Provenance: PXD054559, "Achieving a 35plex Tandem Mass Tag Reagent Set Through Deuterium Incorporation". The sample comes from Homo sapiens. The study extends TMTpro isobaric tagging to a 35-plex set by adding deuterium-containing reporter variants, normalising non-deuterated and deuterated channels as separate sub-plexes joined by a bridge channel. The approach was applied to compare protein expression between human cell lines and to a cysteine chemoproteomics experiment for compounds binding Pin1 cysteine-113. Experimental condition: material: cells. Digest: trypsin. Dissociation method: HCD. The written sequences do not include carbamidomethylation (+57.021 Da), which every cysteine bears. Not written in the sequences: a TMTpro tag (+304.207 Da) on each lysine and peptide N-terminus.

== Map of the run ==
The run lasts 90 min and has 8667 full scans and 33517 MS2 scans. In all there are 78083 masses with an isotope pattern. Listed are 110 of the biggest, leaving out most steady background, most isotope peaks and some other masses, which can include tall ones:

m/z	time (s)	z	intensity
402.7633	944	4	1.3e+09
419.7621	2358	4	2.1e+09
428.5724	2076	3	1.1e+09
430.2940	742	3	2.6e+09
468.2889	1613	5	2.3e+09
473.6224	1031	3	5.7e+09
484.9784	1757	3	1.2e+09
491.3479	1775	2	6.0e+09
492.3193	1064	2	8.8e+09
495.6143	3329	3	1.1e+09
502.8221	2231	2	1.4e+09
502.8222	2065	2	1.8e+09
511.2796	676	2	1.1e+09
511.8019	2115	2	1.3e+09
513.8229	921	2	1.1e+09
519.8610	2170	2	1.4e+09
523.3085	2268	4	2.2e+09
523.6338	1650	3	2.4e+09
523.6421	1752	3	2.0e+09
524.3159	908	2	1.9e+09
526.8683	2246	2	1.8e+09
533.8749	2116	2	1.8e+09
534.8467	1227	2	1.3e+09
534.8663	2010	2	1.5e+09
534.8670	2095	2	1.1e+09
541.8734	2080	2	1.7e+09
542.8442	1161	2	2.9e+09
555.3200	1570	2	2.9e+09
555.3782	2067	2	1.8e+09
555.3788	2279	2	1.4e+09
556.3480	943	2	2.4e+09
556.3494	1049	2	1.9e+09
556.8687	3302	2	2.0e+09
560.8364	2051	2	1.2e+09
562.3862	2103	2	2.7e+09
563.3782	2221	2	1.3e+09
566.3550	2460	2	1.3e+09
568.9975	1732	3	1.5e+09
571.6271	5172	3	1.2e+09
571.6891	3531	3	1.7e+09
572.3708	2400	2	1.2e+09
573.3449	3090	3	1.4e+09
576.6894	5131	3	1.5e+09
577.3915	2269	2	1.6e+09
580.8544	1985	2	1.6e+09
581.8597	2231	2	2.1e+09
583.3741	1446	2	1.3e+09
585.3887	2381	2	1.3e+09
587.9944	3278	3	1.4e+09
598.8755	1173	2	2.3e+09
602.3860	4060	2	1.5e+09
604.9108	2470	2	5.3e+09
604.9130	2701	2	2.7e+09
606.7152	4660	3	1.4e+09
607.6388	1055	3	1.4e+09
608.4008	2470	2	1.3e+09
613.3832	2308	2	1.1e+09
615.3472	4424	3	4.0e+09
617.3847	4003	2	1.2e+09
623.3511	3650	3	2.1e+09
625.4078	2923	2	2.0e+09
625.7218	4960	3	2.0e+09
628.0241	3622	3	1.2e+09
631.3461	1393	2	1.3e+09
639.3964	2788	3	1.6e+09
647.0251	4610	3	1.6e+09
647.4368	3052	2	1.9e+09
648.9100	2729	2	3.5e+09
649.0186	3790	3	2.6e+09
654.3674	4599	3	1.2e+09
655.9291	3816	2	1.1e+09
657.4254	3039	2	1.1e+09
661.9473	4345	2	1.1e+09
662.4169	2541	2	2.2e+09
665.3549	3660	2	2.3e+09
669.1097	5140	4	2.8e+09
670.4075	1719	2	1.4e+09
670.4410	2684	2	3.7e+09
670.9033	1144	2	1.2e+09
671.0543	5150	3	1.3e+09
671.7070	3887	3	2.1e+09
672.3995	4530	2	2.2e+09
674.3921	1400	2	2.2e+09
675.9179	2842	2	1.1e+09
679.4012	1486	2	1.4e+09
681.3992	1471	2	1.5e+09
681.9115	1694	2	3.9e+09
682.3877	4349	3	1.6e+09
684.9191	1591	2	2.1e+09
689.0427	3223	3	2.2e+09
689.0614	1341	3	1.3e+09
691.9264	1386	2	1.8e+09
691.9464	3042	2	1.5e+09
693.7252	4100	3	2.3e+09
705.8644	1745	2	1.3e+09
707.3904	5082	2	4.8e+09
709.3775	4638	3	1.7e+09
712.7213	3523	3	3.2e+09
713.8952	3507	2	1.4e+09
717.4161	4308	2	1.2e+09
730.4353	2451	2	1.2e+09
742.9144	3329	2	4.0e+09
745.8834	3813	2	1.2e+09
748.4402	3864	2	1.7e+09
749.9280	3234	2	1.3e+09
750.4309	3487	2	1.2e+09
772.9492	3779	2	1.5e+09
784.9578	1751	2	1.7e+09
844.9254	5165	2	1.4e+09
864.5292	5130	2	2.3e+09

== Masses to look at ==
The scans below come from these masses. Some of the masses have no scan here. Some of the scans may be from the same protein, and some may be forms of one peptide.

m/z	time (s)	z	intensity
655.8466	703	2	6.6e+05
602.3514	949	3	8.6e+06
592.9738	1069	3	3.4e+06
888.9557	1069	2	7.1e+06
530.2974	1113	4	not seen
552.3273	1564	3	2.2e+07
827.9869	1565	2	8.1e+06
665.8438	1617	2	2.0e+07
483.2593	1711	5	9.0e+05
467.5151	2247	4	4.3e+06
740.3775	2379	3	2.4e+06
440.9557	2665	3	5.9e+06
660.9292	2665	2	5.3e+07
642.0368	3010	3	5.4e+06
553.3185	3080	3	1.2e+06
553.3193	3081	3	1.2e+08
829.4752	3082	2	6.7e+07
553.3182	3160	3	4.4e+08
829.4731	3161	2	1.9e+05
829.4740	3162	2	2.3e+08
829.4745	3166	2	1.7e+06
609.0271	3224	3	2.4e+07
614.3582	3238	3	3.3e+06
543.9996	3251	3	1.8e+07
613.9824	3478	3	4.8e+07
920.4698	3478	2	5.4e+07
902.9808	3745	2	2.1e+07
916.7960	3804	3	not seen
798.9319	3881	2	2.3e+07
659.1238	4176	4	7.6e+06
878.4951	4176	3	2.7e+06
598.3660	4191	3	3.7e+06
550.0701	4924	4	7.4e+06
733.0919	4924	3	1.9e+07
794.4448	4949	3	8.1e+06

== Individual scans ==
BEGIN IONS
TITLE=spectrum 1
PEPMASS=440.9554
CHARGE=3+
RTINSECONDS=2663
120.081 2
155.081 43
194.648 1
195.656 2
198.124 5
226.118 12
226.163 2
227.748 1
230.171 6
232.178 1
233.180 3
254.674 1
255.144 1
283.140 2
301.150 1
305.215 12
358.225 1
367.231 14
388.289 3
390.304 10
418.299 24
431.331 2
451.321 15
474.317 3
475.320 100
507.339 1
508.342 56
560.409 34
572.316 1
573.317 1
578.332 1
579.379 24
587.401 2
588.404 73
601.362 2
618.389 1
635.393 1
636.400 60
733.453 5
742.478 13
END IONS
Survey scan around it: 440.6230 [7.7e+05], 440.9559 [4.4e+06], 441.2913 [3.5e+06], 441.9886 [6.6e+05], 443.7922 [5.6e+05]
Rank 1: IGLPGAGK (confidence 95%)
From: Heterogeneous nuclear ribonucleoprotein U (HNRNPU, Q00839) (or a close relative)
Ions assigned:
mz,ion
451.321,y1
226.163,y1++
508.342,y2
254.674,y2++
579.379,y3
636.400,y4
733.453,y5
367.231,y5++
418.299,b1
475.320,b2
588.404,b3
742.478,b5
618.389,y4-H2O
390.304,a1
560.409,a3
155.081,int(PG)
226.118,int(PGA)
283.140,int(PGAG)
305.215,tag ion

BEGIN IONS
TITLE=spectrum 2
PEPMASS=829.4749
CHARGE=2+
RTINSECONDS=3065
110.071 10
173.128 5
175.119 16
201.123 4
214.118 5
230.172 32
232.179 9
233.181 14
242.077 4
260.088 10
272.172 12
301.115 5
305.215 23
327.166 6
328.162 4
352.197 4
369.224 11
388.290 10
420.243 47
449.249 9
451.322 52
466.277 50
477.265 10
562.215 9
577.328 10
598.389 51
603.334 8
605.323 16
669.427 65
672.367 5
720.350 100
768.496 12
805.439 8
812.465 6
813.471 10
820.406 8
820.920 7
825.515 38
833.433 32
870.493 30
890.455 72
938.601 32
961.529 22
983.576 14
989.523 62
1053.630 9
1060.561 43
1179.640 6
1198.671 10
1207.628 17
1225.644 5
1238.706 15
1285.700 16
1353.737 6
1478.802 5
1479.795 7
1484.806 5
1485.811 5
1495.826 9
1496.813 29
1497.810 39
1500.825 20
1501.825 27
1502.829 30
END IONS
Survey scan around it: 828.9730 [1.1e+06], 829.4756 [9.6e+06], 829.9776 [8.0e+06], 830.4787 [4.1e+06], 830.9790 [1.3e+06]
Rank 1: N(deam)GQDLGVAFK (confidence 99%)
From: Heterogeneous nuclear ribonucleoprotein U (HNRNPU, Q00839)
Ions assigned:
mz,ion
451.322,y1
598.389,y2
669.427,y3
768.496,y4
825.515,y5
938.601,y6
1053.630,y7
1238.706,y9
420.243,b1
477.265,b2
605.323,b3
720.350,b4
833.433,b5
890.455,b6
989.523,b7
1060.561,b8
1207.628,b9
577.328,a3
805.439,a5
961.529,a7
1179.640,a9
301.115,int(GQD)
305.215,tag ion

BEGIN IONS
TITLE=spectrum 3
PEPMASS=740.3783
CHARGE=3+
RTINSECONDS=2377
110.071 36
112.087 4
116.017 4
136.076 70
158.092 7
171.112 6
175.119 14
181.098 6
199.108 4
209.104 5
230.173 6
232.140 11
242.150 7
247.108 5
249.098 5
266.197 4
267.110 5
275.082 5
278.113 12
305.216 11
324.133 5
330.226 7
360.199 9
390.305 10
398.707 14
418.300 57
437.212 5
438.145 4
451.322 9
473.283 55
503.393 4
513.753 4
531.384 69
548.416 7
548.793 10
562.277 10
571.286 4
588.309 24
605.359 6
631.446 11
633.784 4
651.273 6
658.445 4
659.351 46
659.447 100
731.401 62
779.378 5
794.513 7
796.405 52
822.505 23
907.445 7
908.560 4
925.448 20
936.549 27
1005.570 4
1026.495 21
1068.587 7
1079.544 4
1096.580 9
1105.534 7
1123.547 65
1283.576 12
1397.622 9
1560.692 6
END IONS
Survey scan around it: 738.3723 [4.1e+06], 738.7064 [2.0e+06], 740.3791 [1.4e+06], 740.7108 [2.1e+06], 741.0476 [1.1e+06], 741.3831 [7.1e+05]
Rank 1: LLQYNCPTEHADLQGR (confidence 99%)
From: Uveal autoantigen with coiled-coil domains and ankyrin repeats (UACA, Q9BZF9)
Ions assigned:
mz,ion
175.119,y1
232.140,y2
360.199,y3
473.283,y4
588.309,y5
659.351,y6
796.405,y7
398.707,y7++
925.448,y8
1026.495,y9
513.753,y9++
1123.547,y10
562.277,y10++
1283.576,y11
1397.622,y12
1560.692,y13
418.300,b1
531.384,b2
659.447,b3
822.505,b4
936.549,b5
1096.580,b6
158.092,y1-NH3
571.286,y5-NH3
779.378,y7-NH3
907.445,y8-H2O
1105.534,y10-H2O
633.784,y11-NH3++
1079.544,b6-NH3
390.305,a1
503.393,a2
631.446,a3
794.513,a4
1068.587,a6
171.112,int(PT-CO)
181.098,int(PT-H2O)
199.108,int(PT)
209.104,int(HA)
242.150,int(LQ)
249.098,int(EH-H2O)
267.110,int(EH)
275.082,int(NC)
278.113,int(YN)
324.133,int(HAD)
437.212,int(HADL)
438.145,int(YNC)
651.273,int(PTEHAD)
110.071,immonium H
112.087,immonium R-NH3
136.076,immonium Y
305.216,tag ion

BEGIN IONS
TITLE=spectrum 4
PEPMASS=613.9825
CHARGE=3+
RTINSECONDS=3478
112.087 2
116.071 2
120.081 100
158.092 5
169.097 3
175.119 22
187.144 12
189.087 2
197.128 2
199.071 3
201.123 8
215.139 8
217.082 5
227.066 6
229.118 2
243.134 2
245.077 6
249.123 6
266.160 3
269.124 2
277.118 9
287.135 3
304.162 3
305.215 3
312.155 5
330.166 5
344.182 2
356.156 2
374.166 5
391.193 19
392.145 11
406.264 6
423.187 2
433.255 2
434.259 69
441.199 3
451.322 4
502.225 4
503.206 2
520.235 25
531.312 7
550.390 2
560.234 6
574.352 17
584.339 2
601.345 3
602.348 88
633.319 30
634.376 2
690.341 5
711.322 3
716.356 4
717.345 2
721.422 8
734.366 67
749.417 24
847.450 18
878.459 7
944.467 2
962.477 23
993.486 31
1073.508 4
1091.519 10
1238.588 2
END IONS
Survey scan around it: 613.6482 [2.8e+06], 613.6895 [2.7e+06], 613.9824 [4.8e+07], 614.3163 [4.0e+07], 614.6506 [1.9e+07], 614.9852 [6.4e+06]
Rank 1: EPAFEDITLESER (confidence 99%)
From: Pre-mRNA-processing factor 40 homolog A (PRPF40A, O75400)
Ions assigned:
mz,ion
175.119,y1
304.162,y2
391.193,y3
520.235,y4
633.319,y5
734.366,y6
847.450,y7
962.477,y8
1091.519,y9
1238.588,y10
434.259,b1
531.312,b2
602.348,b3
749.417,b4
878.459,b5
993.486,b6
158.092,y1-NH3
287.135,y2-NH3
374.166,y3-NH3
502.225,y4-H2O
503.206,y4-NH3
716.356,y6-H2O
717.345,y6-NH3
944.467,y8-H2O
1073.508,y9-H2O
584.339,b3-H2O
406.264,a1
574.352,a3
721.422,a4
169.097,int(PA)
187.144,int(IT-CO)
189.087,int(ES-CO)
197.128,int(IT-H2O)
199.071,int(ES-H2O)
201.123,int(DI-CO)
215.139,int(IT)
217.082,int(ES)
227.066,int(ED-H2O)
229.118,int(DI)
243.134,int(LE)
245.077,int(ED)
249.123,int(FE-CO)
277.118,int(FE)
312.155,int(DIT-H2O)
330.166,int(DIT)
344.182,int(TLE)
392.145,int(FED)
560.234,int(PAFED)
112.087,immonium R-NH3
120.081,immonium F
305.215,tag ion

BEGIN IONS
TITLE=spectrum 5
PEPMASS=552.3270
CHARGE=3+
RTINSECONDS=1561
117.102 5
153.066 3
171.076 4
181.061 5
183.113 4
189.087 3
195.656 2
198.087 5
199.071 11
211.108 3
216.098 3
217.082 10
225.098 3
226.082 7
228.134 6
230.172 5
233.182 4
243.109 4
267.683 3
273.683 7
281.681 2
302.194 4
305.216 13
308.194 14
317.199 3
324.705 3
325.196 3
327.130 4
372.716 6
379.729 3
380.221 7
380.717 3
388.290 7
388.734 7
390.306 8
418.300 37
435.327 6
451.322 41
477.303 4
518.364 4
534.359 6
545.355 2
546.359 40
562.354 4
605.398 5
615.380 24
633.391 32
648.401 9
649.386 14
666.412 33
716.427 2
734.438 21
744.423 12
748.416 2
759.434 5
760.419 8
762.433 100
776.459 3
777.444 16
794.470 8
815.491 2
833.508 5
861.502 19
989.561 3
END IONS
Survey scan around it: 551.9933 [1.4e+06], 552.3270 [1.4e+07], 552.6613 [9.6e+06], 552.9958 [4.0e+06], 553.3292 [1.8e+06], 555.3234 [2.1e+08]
Rank 1: LQSEVQNTK (confidence 99%)
From: Uveal autoantigen with coiled-coil domains and ankyrin repeats (UACA, Q9BZF9)
Ions assigned:
mz,ion
451.322,y1
666.412,y3
794.470,y4
418.300,b1
546.359,b2
633.391,b3
762.433,b4
861.502,b5
989.561,b6
534.359,y2-H2O
267.683,y2-H2O++
648.401,y3-H2O
649.386,y3-NH3
324.705,y3-H2O++
325.196,y3-NH3++
776.459,y4-H2O
777.444,y4-NH3
388.734,y4-H2O++
615.380,b3-H2O
744.423,b4-H2O
390.306,a1
518.364,a2
605.398,a3
734.438,a4
833.508,a5
189.087,int(SE-CO)
198.087,int(QS-H2O)
199.071,int(SE-H2O)
216.098,int(QS)
217.082,int(SE)
228.134,int(VQ)
243.109,int(QN)
305.216,tag ion

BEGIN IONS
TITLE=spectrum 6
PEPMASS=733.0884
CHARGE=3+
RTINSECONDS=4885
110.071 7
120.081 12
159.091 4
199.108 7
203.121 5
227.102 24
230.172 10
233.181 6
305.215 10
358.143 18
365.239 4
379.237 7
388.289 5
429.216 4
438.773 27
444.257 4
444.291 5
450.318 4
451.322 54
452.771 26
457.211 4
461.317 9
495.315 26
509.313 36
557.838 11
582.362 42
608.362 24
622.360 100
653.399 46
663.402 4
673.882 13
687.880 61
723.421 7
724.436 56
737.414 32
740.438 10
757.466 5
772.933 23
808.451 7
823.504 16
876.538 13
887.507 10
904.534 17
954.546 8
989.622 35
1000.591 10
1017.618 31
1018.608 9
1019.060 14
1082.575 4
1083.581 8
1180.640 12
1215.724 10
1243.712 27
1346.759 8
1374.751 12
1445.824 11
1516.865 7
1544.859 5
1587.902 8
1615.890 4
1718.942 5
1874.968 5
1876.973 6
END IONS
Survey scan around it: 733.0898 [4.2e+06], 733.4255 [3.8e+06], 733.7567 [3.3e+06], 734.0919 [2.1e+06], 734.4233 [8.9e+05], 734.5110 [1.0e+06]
Rank 1: RPAQFLPEMVAAMK (confidence 99%)
From: Leucine-rich repeat-containing protein 41 (LRRC41, Q15345)
Ions assigned:
mz,ion
451.322,y1
582.362,y2
653.399,y3
724.436,y4
823.504,y5
954.546,y6
1083.581,y7
1180.640,y8
461.317,b1
757.466,b4
379.237,b4++
904.534,b5
452.771,b5++
1017.618,b6
509.313,b6++
557.838,b7++
1243.712,b8
622.360,b8++
1374.751,b9
687.880,b9++
737.414,b10++
1544.859,b11
772.933,b11++
1615.890,b12
808.451,b12++
1718.942,y13-H2O
740.438,b4-NH3
887.507,b5-NH3
444.257,b5-NH3++
1000.591,b6-NH3
876.538,a5
989.622,a6
1215.724,a8
1346.759,a9
1516.865,a11
1587.902,a12
199.108,int(PE-CO)
227.102,int(PE)
358.143,int(PEM)
457.211,int(PEMV)
120.081,immonium F
305.215,tag ion

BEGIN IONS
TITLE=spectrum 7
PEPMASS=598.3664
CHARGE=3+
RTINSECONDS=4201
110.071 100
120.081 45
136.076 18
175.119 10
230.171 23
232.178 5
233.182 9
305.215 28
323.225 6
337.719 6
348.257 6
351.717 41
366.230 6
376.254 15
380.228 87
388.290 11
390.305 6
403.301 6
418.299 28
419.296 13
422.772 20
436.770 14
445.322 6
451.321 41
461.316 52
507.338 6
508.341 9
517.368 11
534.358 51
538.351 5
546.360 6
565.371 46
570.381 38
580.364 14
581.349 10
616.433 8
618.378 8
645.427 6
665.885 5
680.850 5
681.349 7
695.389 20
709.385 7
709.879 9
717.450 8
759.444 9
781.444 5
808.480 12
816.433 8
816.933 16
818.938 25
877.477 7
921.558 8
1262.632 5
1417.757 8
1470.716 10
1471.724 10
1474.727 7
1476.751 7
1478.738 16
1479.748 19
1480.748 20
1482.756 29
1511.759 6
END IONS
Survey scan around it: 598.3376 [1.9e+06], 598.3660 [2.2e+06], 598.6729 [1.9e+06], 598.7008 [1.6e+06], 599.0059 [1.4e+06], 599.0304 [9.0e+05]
Rank 1: IFHGILIDEK (confidence 99%)
From: Tyrosine-protein kinase RYK (RYK, P34925)
Ions assigned:
mz,ion
451.321,y1
580.364,y2
695.389,y3
808.480,y4
921.558,y5
418.299,b1
565.371,b2
351.717,b3++
759.444,b4
380.228,b4++
436.770,b5++
390.305,a1
110.071,immonium H
120.081,immonium F
305.215,tag ion

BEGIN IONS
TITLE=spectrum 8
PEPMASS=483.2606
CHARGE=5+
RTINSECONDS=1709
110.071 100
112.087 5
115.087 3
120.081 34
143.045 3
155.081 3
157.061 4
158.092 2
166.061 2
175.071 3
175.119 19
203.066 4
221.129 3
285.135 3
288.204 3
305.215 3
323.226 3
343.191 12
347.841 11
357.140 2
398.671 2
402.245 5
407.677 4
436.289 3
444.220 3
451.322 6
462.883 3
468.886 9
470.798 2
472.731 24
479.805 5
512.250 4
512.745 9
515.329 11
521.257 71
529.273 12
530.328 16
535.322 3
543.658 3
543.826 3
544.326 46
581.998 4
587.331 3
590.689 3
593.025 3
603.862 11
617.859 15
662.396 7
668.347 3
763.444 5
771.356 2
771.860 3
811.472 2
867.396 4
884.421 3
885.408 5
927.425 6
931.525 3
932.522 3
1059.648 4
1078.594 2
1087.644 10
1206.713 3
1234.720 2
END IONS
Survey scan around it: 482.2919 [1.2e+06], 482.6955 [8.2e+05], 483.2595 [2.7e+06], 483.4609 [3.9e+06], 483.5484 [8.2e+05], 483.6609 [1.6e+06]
Rank 1: RPSLLSEFHPGSDRPQER (confidence 99%)
From: Nuclear receptor corepressor 1 (NCOR1, O75376)
Ions assigned:
mz,ion
175.119,y1
529.273,y4
343.191,y5++
444.220,y7++
472.731,y8++
521.257,y9++
347.841,y9+++
771.356,y13++
436.289,b5++
479.805,b6++
1087.644,b7
544.326,b7++
1234.720,b8
617.859,b8++
158.092,y1-NH3
512.250,y4-NH3
668.347,y5-NH3
927.425,y8-NH3
512.745,y9-NH3++
470.798,b6-H2O++
535.322,b7-H2O++
1059.648,a7
1206.713,a8
155.081,int(PG)
175.071,int(SD-CO)
203.066,int(SD)
285.135,int(FH)
357.140,int(PGSD)
110.071,immonium H
112.087,immonium R-NH3
120.081,immonium F
305.215,tag ion
771.860,y13++ 13C

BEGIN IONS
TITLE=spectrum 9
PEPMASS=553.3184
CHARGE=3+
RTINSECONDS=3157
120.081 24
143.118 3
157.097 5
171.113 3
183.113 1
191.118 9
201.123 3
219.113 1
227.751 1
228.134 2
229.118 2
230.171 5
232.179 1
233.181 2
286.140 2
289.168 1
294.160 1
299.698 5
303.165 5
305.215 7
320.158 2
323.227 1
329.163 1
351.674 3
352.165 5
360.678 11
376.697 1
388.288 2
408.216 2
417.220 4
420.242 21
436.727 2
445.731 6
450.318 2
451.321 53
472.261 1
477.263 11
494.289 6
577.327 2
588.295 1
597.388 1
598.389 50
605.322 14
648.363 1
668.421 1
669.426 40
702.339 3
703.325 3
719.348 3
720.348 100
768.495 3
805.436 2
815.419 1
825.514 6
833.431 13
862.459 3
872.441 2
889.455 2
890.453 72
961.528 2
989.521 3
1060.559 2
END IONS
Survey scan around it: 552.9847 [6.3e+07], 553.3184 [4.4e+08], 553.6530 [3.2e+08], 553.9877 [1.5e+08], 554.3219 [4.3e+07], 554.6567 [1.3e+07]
The same neutral mass as scan 2, at another charge, but 2 min later. Shared peaks include that scan's b6, b7, b8, y1, y2, y3, y4 and y5.
Rank 1: N(deam)GQDLGVAFK (confidence 99%)
From: Heterogeneous nuclear ribonucleoprotein U (HNRNPU, Q00839)
Ions assigned:
mz,ion
451.321,y1
598.389,y2
299.698,y2++
669.426,y3
768.495,y4
825.514,y5
420.242,b1
477.263,b2
605.322,b3
720.348,b4
833.431,b5
890.453,b6
989.521,b7
1060.559,b8
588.295,b3-NH3
702.339,b4-H2O
703.325,b4-NH3
815.419,b5-H2O
872.441,b6-H2O
577.327,a3
805.436,a5
862.459,a6
961.528,a7
143.118,int(LG-CO)
157.097,int(GV)
171.113,int(LG)
191.118,int(AF-CO)
201.123,int(DL-CO)
219.113,int(AF)
228.134,int(GVA)
229.118,int(DL)
286.140,int(DLG)
120.081,immonium F
305.215,tag ion

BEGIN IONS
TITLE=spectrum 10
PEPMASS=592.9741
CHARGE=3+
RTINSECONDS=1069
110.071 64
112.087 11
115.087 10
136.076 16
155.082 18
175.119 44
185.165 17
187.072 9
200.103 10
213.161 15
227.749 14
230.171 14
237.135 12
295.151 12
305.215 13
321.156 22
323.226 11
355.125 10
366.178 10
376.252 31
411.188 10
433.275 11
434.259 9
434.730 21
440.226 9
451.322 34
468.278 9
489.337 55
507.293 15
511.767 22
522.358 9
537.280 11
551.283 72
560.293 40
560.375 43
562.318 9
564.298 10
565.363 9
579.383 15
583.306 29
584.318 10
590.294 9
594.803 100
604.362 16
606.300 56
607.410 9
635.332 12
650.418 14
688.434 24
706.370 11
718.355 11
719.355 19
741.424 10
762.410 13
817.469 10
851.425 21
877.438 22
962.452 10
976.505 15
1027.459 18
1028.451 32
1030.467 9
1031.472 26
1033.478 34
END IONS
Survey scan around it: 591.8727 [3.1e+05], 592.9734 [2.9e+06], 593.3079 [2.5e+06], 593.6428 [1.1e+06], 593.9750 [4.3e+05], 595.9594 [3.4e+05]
Rank 1: ALAQEDQGAGEVER (confidence 99%)
From: Spectrin beta chain, non-erythrocytic 2 (SPTBN2, O15020)
Ions assigned:
mz,ion
175.119,y1
295.151,y5++
376.252,b1
489.337,b2
560.375,b3
688.434,b4
817.469,b5
112.087,immonium R-NH3
305.215,tag ion

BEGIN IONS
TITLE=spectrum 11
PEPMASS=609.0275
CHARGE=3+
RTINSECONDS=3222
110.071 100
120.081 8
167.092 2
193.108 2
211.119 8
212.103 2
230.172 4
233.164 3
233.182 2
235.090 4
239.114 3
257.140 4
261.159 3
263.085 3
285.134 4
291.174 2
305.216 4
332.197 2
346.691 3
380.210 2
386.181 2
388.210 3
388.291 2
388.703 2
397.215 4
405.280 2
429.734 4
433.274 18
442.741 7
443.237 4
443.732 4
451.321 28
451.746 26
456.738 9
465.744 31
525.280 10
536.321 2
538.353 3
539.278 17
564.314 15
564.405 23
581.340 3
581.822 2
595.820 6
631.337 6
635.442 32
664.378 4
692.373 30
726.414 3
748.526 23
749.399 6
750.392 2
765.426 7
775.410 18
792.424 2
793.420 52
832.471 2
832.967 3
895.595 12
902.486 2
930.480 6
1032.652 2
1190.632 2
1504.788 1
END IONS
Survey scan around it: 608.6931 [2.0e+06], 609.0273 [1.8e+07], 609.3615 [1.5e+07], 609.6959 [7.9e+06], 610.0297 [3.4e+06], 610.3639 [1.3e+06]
Rank 1: QMQTHFLALK (confidence 99%)
From: Uveal autoantigen with coiled-coil domains and ankyrin repeats (UACA, Q9BZF9)
Ions assigned:
mz,ion
451.321,y1
564.405,y2
635.442,y3
748.526,y4
895.595,y5
1032.652,y6
433.274,b1
564.314,b2
692.373,b3
793.420,b4
930.480,b5
465.744,b5++
539.278,b6++
1190.632,b7
595.820,b7++
631.337,b8++
775.410,b4-H2O
456.738,b5-H2O++
405.280,a1
536.321,a2
664.378,a3
765.426,a4
902.486,a5
211.119,int(TH-CO)
233.164,int(FL-CO)
239.114,int(TH)
257.140,int(HF-CO)
261.159,int(FL)
285.134,int(HF)
332.197,int(FLA)
386.181,int(THF)
110.071,immonium H
120.081,immonium F
305.216,tag ion

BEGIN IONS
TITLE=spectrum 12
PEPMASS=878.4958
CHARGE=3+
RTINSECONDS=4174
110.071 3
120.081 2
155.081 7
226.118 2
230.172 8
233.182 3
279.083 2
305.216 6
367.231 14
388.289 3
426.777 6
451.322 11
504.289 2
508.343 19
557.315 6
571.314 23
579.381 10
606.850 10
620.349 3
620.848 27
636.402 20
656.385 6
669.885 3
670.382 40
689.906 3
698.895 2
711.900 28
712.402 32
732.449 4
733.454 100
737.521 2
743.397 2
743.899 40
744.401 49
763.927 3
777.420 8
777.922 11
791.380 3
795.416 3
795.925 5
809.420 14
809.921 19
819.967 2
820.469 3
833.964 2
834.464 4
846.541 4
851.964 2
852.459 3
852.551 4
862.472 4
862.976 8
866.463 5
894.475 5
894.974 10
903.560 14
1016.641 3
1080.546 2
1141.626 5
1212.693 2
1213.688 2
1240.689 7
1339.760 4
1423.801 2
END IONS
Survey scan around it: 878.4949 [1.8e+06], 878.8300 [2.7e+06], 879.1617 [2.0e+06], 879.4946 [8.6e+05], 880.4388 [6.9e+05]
Relative to scan 1, this peptide measures about 1312.62 Da heavier. Recurring here: scan 1's y1, y2, y3, y4, y5 and y5++.
Rank 1: KDCEVVM(ox)MIGLPGAGK (confidence 95%)
From: Heterogeneous nuclear ribonucleoprotein U (HNRNPU, Q00839)
Ions assigned:
mz,ion
451.322,y1
508.343,y2
579.381,y3
636.402,y4
733.454,y5
367.231,y5++
846.541,y6
903.560,y7
1016.641,y8
737.521,b1
852.551,b2
426.777,b2++
1141.626,b4
571.314,b4++
1240.689,b5
620.848,b5++
1339.760,b6
670.382,b6++
743.899,b7++
809.420,b8++
894.475,b10++
1212.693,a5
155.081,int(PG)
226.118,int(PGA)
279.083,int(M(ox)M)
305.216,tag ion
744.401,b7++ 13C
809.921,b8++ 13C
894.974,b10++ 13C
1213.688,a5 13C

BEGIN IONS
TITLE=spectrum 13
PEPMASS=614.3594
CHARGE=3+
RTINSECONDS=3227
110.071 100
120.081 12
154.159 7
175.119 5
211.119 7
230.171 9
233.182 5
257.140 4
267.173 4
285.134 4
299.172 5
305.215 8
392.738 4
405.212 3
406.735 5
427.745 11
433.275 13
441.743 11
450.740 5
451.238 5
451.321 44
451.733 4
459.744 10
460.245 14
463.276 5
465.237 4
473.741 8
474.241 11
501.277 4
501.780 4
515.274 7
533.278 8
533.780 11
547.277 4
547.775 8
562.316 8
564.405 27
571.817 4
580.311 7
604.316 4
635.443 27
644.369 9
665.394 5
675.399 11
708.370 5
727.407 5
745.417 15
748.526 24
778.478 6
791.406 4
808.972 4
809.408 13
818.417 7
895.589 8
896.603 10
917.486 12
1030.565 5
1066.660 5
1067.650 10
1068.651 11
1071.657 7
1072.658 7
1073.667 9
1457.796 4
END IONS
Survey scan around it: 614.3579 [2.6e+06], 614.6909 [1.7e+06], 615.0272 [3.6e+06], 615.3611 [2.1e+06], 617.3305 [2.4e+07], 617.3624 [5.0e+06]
Compared with scan 11, the neutral mass is about 16.00 Da heavier. Recurring here: scan 11's b1, y1, y2, y3, y4 and y5. Shifted by that mass, divided by the ion's charge: scan 11's b2 to 580.311, b3 to 708.370, b4 to 809.408, b5++ to 473.741, b6++ to 547.277.
Rank 1: QM(ox)QTHFLALK (confidence 99%)
From: Uveal autoantigen with coiled-coil domains and ankyrin repeats (UACA, Q9BZF9)
Ions assigned:
mz,ion
451.321,y1
564.405,y2
635.443,y3
748.526,y4
895.589,y5
433.275,b1
580.311,b2
708.370,b3
809.408,b4
473.741,b5++
547.277,b6++
644.369,b3-CH4SO
745.417,b4-CH4SO
791.406,b4-H2O
257.140,int(HF-CO)
285.134,int(HF)
110.071,immonium H
120.081,immonium F
305.215,tag ion

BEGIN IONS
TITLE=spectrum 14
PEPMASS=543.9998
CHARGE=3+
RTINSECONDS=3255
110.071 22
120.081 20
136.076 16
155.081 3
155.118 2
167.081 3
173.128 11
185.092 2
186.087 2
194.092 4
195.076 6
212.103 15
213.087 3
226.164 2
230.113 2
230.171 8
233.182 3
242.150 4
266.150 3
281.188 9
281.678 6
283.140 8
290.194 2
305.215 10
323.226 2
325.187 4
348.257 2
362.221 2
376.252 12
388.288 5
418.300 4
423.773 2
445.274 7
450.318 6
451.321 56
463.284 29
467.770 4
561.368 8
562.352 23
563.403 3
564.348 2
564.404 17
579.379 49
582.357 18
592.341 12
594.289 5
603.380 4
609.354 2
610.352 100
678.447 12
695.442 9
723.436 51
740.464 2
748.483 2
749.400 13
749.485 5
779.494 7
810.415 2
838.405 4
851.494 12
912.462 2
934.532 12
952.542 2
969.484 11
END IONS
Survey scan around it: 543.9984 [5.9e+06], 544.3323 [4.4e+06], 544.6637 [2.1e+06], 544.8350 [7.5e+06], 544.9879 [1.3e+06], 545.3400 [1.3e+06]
Rank 1: ASFLQTVQK (confidence 99%)
From: Evolutionarily conserved signaling intermediate in Toll pathway, mitochondrial (ECSIT, Q9BQ95)
Ions assigned:
mz,ion
451.321,y1
226.164,y1++
579.379,y2
290.194,y2++
678.447,y3
779.494,y4
376.252,b1
463.284,b2
610.352,b3
723.436,b4
851.494,b5
952.542,b6
561.368,y2-H2O
562.352,y2-NH3
281.678,y2-NH3++
445.274,b2-H2O
592.341,b3-H2O
934.532,b6-H2O
348.257,a1
582.357,a3
695.442,a4
212.103,int(QT-H2O)
230.113,int(QT)
242.150,int(LQ)
120.081,immonium F
305.215,tag ion

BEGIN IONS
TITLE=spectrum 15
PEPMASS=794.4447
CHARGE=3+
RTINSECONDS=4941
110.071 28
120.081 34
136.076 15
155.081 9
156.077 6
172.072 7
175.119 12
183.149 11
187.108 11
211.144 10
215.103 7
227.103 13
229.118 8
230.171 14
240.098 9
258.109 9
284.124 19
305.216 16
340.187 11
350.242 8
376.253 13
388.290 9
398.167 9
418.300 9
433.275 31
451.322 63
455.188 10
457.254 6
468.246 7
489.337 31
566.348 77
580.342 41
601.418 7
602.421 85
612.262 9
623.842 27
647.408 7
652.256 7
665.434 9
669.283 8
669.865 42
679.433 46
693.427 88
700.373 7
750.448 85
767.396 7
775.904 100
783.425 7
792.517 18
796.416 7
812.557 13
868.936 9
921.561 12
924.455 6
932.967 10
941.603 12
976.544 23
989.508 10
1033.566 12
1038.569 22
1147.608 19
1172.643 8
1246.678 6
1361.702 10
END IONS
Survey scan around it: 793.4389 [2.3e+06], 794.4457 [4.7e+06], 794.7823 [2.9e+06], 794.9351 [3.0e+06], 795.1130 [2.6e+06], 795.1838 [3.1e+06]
Rank 1: QFLGPEGNVDVELIDK (confidence 99%)
From: Caspase recruitment domain-containing protein 8 (CARD8, Q9Y2G2)
Ions assigned:
mz,ion
451.322,y1
566.348,y2
679.433,y3
792.517,y4
921.561,y5
433.275,b1
580.342,b2
693.427,b3
750.448,b4
976.544,b6
1033.566,b7
1147.608,b8
1246.678,b9
1361.702,b10
665.434,a3
155.081,int(GP)
172.072,int(GN)
187.108,int(VD-CO)
215.103,int(VD)
227.103,int(PE)
229.118,int(VE)
284.124,int(GPE)
398.167,int(PEGN)
612.262,int(PEGNVD)
120.081,immonium F
305.216,tag ion

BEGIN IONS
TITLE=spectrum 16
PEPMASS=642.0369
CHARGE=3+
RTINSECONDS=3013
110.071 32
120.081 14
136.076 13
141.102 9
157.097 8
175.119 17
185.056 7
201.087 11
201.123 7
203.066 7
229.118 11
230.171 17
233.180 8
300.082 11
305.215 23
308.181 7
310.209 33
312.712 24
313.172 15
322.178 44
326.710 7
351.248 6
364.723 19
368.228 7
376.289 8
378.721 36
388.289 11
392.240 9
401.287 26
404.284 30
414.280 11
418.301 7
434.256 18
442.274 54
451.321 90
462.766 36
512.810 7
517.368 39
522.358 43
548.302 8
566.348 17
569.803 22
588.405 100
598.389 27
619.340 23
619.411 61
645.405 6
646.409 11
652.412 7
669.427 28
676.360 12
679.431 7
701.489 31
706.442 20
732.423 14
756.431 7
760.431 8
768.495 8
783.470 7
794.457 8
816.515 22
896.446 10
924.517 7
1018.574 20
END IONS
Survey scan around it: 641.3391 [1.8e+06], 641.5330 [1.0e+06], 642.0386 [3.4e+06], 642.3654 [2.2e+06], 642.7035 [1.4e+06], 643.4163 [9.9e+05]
Rank 1: HPLTGGGMTVAFK (confidence 95%)
From: Squalene monooxygenase (SQLE, Q14534)
Ions assigned:
mz,ion
451.321,y1
598.389,y2
669.427,y3
768.495,y4
442.274,b1
652.412,b3
326.710,b3++
434.256,b6++
924.517,b7
462.766,b7++
368.228,b4-H2O++
569.803,b9-H2O++
619.340,b10-H2O++
414.280,a1
110.071,immonium H
120.081,immonium F
305.215,tag ion
Apparently also in the isolation window: VIAIDSDAESPAK, charge 3, m/z 642.03; its peaks: b2 517.368, y2 522.358, b3 588.405, y3 619.411, b4 701.489, y4 706.442, b5 816.515, b7 1018.574

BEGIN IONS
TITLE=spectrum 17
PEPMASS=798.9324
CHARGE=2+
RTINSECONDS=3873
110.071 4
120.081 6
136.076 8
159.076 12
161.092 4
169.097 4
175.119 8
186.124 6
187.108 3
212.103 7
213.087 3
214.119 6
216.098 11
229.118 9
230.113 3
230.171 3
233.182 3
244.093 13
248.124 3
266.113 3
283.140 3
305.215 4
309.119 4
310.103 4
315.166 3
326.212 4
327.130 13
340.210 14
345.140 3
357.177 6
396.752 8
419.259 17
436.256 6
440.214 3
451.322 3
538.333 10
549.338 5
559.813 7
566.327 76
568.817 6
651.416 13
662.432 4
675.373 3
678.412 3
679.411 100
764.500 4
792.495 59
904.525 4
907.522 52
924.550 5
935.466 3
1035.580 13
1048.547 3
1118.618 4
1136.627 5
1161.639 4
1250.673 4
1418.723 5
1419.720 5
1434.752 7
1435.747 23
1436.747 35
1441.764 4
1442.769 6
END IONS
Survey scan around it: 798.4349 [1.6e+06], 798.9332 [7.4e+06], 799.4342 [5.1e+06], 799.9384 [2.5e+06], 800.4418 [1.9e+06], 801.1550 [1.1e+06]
Rank 1: NFILDQTNVSAA (confidence 99%)
From: Heterogeneous nuclear ribonucleoprotein U (HNRNPU, Q00839)
Ions assigned:
mz,ion
161.092,y2
248.124,y3
419.259,b1
566.327,b2
679.411,b3
792.495,b4
907.522,b5
1035.580,b6
1136.627,b7
1250.673,b8
230.113,y3-H2O
1118.618,b7-H2O
538.333,a2
651.416,a3
764.500,a4
159.076,int(SA)
169.097,int(VS-H2O)
186.124,int(NV-CO)
187.108,int(VS)
214.119,int(NV)
216.098,int(TN)
229.118,int(LD)
244.093,int(DQ)
315.166,int(TNV)
327.130,int(DQT-H2O)
345.140,int(DQT)
357.177,int(LDQ)
120.081,immonium F
305.215,tag ion

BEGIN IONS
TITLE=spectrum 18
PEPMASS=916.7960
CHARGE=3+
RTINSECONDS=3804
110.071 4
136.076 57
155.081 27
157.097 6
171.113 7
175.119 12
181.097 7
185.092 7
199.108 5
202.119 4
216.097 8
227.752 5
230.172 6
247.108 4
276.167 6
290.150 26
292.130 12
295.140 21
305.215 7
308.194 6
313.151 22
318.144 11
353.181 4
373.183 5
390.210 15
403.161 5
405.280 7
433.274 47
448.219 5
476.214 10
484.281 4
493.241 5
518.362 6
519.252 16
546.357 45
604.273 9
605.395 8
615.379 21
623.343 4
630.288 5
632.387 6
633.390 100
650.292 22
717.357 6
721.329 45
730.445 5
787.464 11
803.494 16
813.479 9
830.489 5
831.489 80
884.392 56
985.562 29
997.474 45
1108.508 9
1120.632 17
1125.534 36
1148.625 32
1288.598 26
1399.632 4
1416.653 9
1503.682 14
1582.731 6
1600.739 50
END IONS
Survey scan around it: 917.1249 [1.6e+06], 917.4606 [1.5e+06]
Rank 1: QLSPTPGYPSQYQLYAMENTR (confidence 99%)
From: Nuclear receptor corepressor 1 (NCOR1, O75376)
Ions assigned:
mz,ion
175.119,y1
276.167,y2
390.210,y3
519.252,y4
650.292,y5
721.329,y6
884.392,y7
997.474,y8
1125.534,y9
1288.598,y10
1416.653,y11
1503.682,y12
1600.739,y13
433.274,b1
546.357,b2
633.390,b3
730.445,b4
831.489,b5
985.562,b7
1148.625,b8
373.183,y3-NH3
1108.508,y9-NH3
1399.632,y11-NH3
1582.731,y13-H2O
615.379,b3-H2O
813.479,b5-H2O
405.280,a1
518.362,a2
605.395,a3
803.494,a5
1120.632,a8
155.081,int(PG)
157.097,int(SP-CO)
171.113,int(PT-CO)
181.097,int(PT-H2O)
185.092,int(SP)
199.108,int(PT)
216.097,int(SQ)
292.130,int(QY)
295.140,int(PSQ-H2O)
313.151,int(PSQ)
318.144,int(PGY)
353.181,int(PTPG)
476.214,int(YPSQ)
604.273,int(PSQYQ)
630.288,int(PGYPSQ)
717.357,int(PSQYQL)
136.076,immonium Y
305.215,tag ion

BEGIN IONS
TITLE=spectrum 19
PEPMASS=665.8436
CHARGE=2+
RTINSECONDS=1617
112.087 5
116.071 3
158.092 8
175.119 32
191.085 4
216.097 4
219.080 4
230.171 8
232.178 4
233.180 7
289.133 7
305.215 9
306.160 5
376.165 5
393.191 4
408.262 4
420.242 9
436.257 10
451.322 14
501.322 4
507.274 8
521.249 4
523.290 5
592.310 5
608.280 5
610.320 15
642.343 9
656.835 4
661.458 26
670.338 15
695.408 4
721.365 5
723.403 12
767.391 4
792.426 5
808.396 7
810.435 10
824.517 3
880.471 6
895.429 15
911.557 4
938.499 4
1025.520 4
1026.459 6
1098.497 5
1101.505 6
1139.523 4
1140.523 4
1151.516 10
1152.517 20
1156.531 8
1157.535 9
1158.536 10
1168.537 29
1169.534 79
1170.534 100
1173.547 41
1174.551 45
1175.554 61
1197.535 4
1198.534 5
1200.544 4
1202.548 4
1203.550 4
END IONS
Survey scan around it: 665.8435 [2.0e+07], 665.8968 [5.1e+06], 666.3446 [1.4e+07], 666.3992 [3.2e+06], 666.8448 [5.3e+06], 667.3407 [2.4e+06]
Rank 1: MSSLSQSMR (confidence 99%)
From: Uveal autoantigen with coiled-coil domains and ankyrin repeats (UACA, Q9BZF9)
Ions assigned:
mz,ion
175.119,y1
306.160,y2
393.191,y3
521.249,y4
608.280,y5
721.365,y6
808.396,y7
895.429,y8
436.257,b1
523.290,b2
610.320,b3
723.403,b4
810.435,b5
938.499,b6
1025.520,b7
158.092,y1-NH3
289.133,y2-NH3
376.165,y3-NH3
592.310,b3-H2O
792.426,b5-H2O
408.262,a1
695.408,a4
656.835,precursor-H2O++
112.087,immonium R-NH3
305.215,tag ion

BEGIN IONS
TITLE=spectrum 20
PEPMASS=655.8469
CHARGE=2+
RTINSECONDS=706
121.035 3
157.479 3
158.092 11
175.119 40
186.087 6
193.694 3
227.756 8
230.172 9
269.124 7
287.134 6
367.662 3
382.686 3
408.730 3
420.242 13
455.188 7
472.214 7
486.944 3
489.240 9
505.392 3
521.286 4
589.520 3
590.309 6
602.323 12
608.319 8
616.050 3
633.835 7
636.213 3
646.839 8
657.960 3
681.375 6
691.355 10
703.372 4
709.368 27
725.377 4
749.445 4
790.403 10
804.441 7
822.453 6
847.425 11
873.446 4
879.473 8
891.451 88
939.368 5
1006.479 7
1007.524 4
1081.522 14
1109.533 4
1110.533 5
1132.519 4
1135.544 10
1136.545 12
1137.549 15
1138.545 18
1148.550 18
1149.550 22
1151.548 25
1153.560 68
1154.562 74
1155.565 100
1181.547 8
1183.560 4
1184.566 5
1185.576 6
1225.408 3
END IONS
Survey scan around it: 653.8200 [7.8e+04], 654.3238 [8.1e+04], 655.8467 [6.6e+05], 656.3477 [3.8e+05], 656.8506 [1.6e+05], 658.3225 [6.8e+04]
Rank 1: DTSTIGQER (confidence 99%)
From: Spectrin beta chain, non-erythrocytic 2 (SPTBN2, O15020)
Ions assigned:
mz,ion
175.119,y1
489.240,y4
602.323,y5
703.372,y6
790.403,y7
891.451,y8
420.242,b1
521.286,b2
608.319,b3
709.368,b4
822.453,b5
879.473,b6
1007.524,b7
158.092,y1-NH3
287.134,y2-NH3
472.214,y4-NH3
873.446,y8-H2O
590.309,b3-H2O
691.355,b4-H2O
804.441,b5-H2O
681.375,a4
646.839,precursor-H2O++

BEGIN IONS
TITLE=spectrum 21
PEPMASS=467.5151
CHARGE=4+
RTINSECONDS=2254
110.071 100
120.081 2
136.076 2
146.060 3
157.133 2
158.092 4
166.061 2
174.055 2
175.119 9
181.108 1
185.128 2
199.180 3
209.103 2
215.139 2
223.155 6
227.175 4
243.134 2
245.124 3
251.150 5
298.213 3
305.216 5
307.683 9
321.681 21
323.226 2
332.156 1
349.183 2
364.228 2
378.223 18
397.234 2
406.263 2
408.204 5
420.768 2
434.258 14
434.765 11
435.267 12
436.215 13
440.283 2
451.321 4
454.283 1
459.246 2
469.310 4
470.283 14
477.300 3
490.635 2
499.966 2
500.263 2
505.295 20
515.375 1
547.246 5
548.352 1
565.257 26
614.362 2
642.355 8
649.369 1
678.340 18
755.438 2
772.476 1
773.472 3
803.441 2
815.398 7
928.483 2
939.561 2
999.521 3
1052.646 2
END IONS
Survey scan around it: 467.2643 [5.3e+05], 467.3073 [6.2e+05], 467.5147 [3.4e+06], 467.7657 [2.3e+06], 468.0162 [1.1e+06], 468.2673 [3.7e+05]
Rank 1: EAHLLALHIESSSR (confidence 99%)
From: G2 and S phase-expressed protein 1 (GTSE1, Q9NYZ3)
Ions assigned:
mz,ion
175.119,y1
349.183,y3
436.215,y4
565.257,y5
678.340,y6
815.398,y7
408.204,y7++
928.483,y8
999.521,y9
500.263,y9++
434.258,b1
505.295,b2
642.355,b3
321.681,b3++
755.438,b4
378.223,b4++
434.765,b5++
939.561,b6
470.283,b6++
1052.646,b7
397.234,b8+++
803.441,b12++
158.092,y1-NH3
245.124,y2-NH3
332.156,y3-NH3
547.246,y5-H2O
406.263,a1
477.300,a2
614.362,a3
157.133,int(LA-CO)
181.108,int(AH-CO)
185.128,int(LA)
199.180,int(LL-CO)
209.103,int(AH)
215.139,int(IE-CO)
223.155,int(HL-CO)
227.175,int(LL)
243.134,int(IE)
251.150,int(HL)
298.213,int(LLA)
110.071,immonium H
305.216,tag ion
435.267,b5++ 13C

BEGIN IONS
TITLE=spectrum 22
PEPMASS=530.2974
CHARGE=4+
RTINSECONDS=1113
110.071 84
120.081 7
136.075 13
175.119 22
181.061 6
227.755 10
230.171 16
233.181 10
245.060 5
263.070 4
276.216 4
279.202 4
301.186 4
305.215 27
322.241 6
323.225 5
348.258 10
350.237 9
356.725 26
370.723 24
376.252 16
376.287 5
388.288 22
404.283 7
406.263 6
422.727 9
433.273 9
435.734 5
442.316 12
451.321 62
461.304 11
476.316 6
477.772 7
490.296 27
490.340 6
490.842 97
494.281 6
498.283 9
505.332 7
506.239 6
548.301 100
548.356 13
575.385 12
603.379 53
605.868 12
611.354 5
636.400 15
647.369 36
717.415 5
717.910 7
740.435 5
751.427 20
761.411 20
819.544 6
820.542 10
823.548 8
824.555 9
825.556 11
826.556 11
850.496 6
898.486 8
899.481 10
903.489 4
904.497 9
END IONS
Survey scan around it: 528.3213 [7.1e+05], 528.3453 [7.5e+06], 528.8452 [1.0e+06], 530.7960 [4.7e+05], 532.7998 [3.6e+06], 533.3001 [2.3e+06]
Rank 1: AGDVNM(ox)DDPKK (confidence 99%)
From: G2 and S phase-expressed protein 1 (GTSE1, Q9NYZ3)
Ions assigned:
mz,ion
451.321,y1
442.316,y2++
490.842,y3++
548.356,y4++
605.868,y5++
376.252,b1
433.273,b2
548.301,b3
647.369,b4
761.411,b5
348.258,a1
305.215,tag ion

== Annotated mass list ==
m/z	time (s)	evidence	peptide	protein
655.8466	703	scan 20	DTSTIGQER	SPTBN2
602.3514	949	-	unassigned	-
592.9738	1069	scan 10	ALAQEDQGAGEVER	SPTBN2
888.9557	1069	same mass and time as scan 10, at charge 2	ALAQEDQGAGEVER	SPTBN2
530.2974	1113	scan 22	AGDVNM(ox)DDPKK	GTSE1
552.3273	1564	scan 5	LQSEVQNTK	UACA
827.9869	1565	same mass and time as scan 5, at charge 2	LQSEVQNTK	UACA
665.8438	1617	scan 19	MSSLSQSMR	UACA
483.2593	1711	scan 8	RPSLLSEFHPGSDRPQER	NCOR1
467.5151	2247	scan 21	EAHLLALHIESSSR	GTSE1
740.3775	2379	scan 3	LLQYNCPTEHADLQGR	UACA
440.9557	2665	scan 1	IGLPGAGK	HNRNPU (or a close relative)
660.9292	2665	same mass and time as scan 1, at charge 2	IGLPGAGK	HNRNPU (or a close relative)
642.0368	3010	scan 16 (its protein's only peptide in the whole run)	HPLTGGGMTVAFK	SQLE (rests on one peptide)
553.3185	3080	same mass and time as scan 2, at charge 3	N(deam)GQDLGVAFK	HNRNPU
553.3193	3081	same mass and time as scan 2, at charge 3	N(deam)GQDLGVAFK	HNRNPU
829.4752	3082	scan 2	N(deam)GQDLGVAFK	HNRNPU
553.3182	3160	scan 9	N(deam)GQDLGVAFK	HNRNPU
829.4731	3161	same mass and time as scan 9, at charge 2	N(deam)GQDLGVAFK	HNRNPU
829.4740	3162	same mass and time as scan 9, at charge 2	N(deam)GQDLGVAFK	HNRNPU
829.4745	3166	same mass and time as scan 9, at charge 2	N(deam)GQDLGVAFK	HNRNPU
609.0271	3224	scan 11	QMQTHFLALK	UACA
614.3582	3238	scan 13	QM(ox)QTHFLALK	UACA
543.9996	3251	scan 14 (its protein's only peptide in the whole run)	ASFLQTVQK	ECSIT (rests on one peptide)
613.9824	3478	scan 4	EPAFEDITLESER	PRPF40A
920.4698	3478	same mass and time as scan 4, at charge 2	EPAFEDITLESER	PRPF40A
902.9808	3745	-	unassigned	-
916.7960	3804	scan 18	QLSPTPGYPSQYQLYAMENTR	NCOR1
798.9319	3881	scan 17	NFILDQTNVSAA	HNRNPU
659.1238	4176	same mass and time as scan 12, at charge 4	KDCEVVM(ox)MIGLPGAGK	HNRNPU
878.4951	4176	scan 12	KDCEVVM(ox)MIGLPGAGK	HNRNPU
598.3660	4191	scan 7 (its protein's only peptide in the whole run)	IFHGILIDEK	RYK (rests on one peptide)
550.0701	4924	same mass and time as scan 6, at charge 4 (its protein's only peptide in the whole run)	RPAQFLPEMVAAMK	LRRC41 (rests on one peptide)
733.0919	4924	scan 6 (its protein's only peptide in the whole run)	RPAQFLPEMVAAMK	LRRC41 (rests on one peptide)
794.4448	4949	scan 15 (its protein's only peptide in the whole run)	QFLGPEGNVDVELIDK	CARD8 (rests on one peptide)

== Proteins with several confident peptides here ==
- Scans 1, 2, 9, 12 and 17: 4 peptides of Heterogeneous nuclear ribonucleoprotein U (HNRNPU, Q00839). These scans cover residues 424-433, 495-510 and 576-587 of its 825 residues. 1 of the peptides could also come from a close relative.
- Scans 3, 5, 11, 13 and 19: 4 peptides of Uveal autoantigen with coiled-coil domains and ankyrin repeats (UACA, Q9BZF9). These scans cover residues 120-135, 515-524, 932-940 and 1204-1212 of its 1416 residues.
- Scans 8 and 18: 2 peptides of Nuclear receptor corepressor 1 (NCOR1, O75376). These scans cover residues 68-85 and 1590-1610 of its 2440 residues.
- Scans 10 and 20: 2 peptides of Spectrin beta chain, non-erythrocytic 2 (SPTBN2, O15020). These scans cover residues 1448-1461 and 1742-1750 of its 2390 residues.
- Scans 21 and 22: 2 peptides of G2 and S phase-expressed protein 1 (GTSE1, Q9NYZ3). These scans cover residues 15-25 and 104-117 of its 739 residues.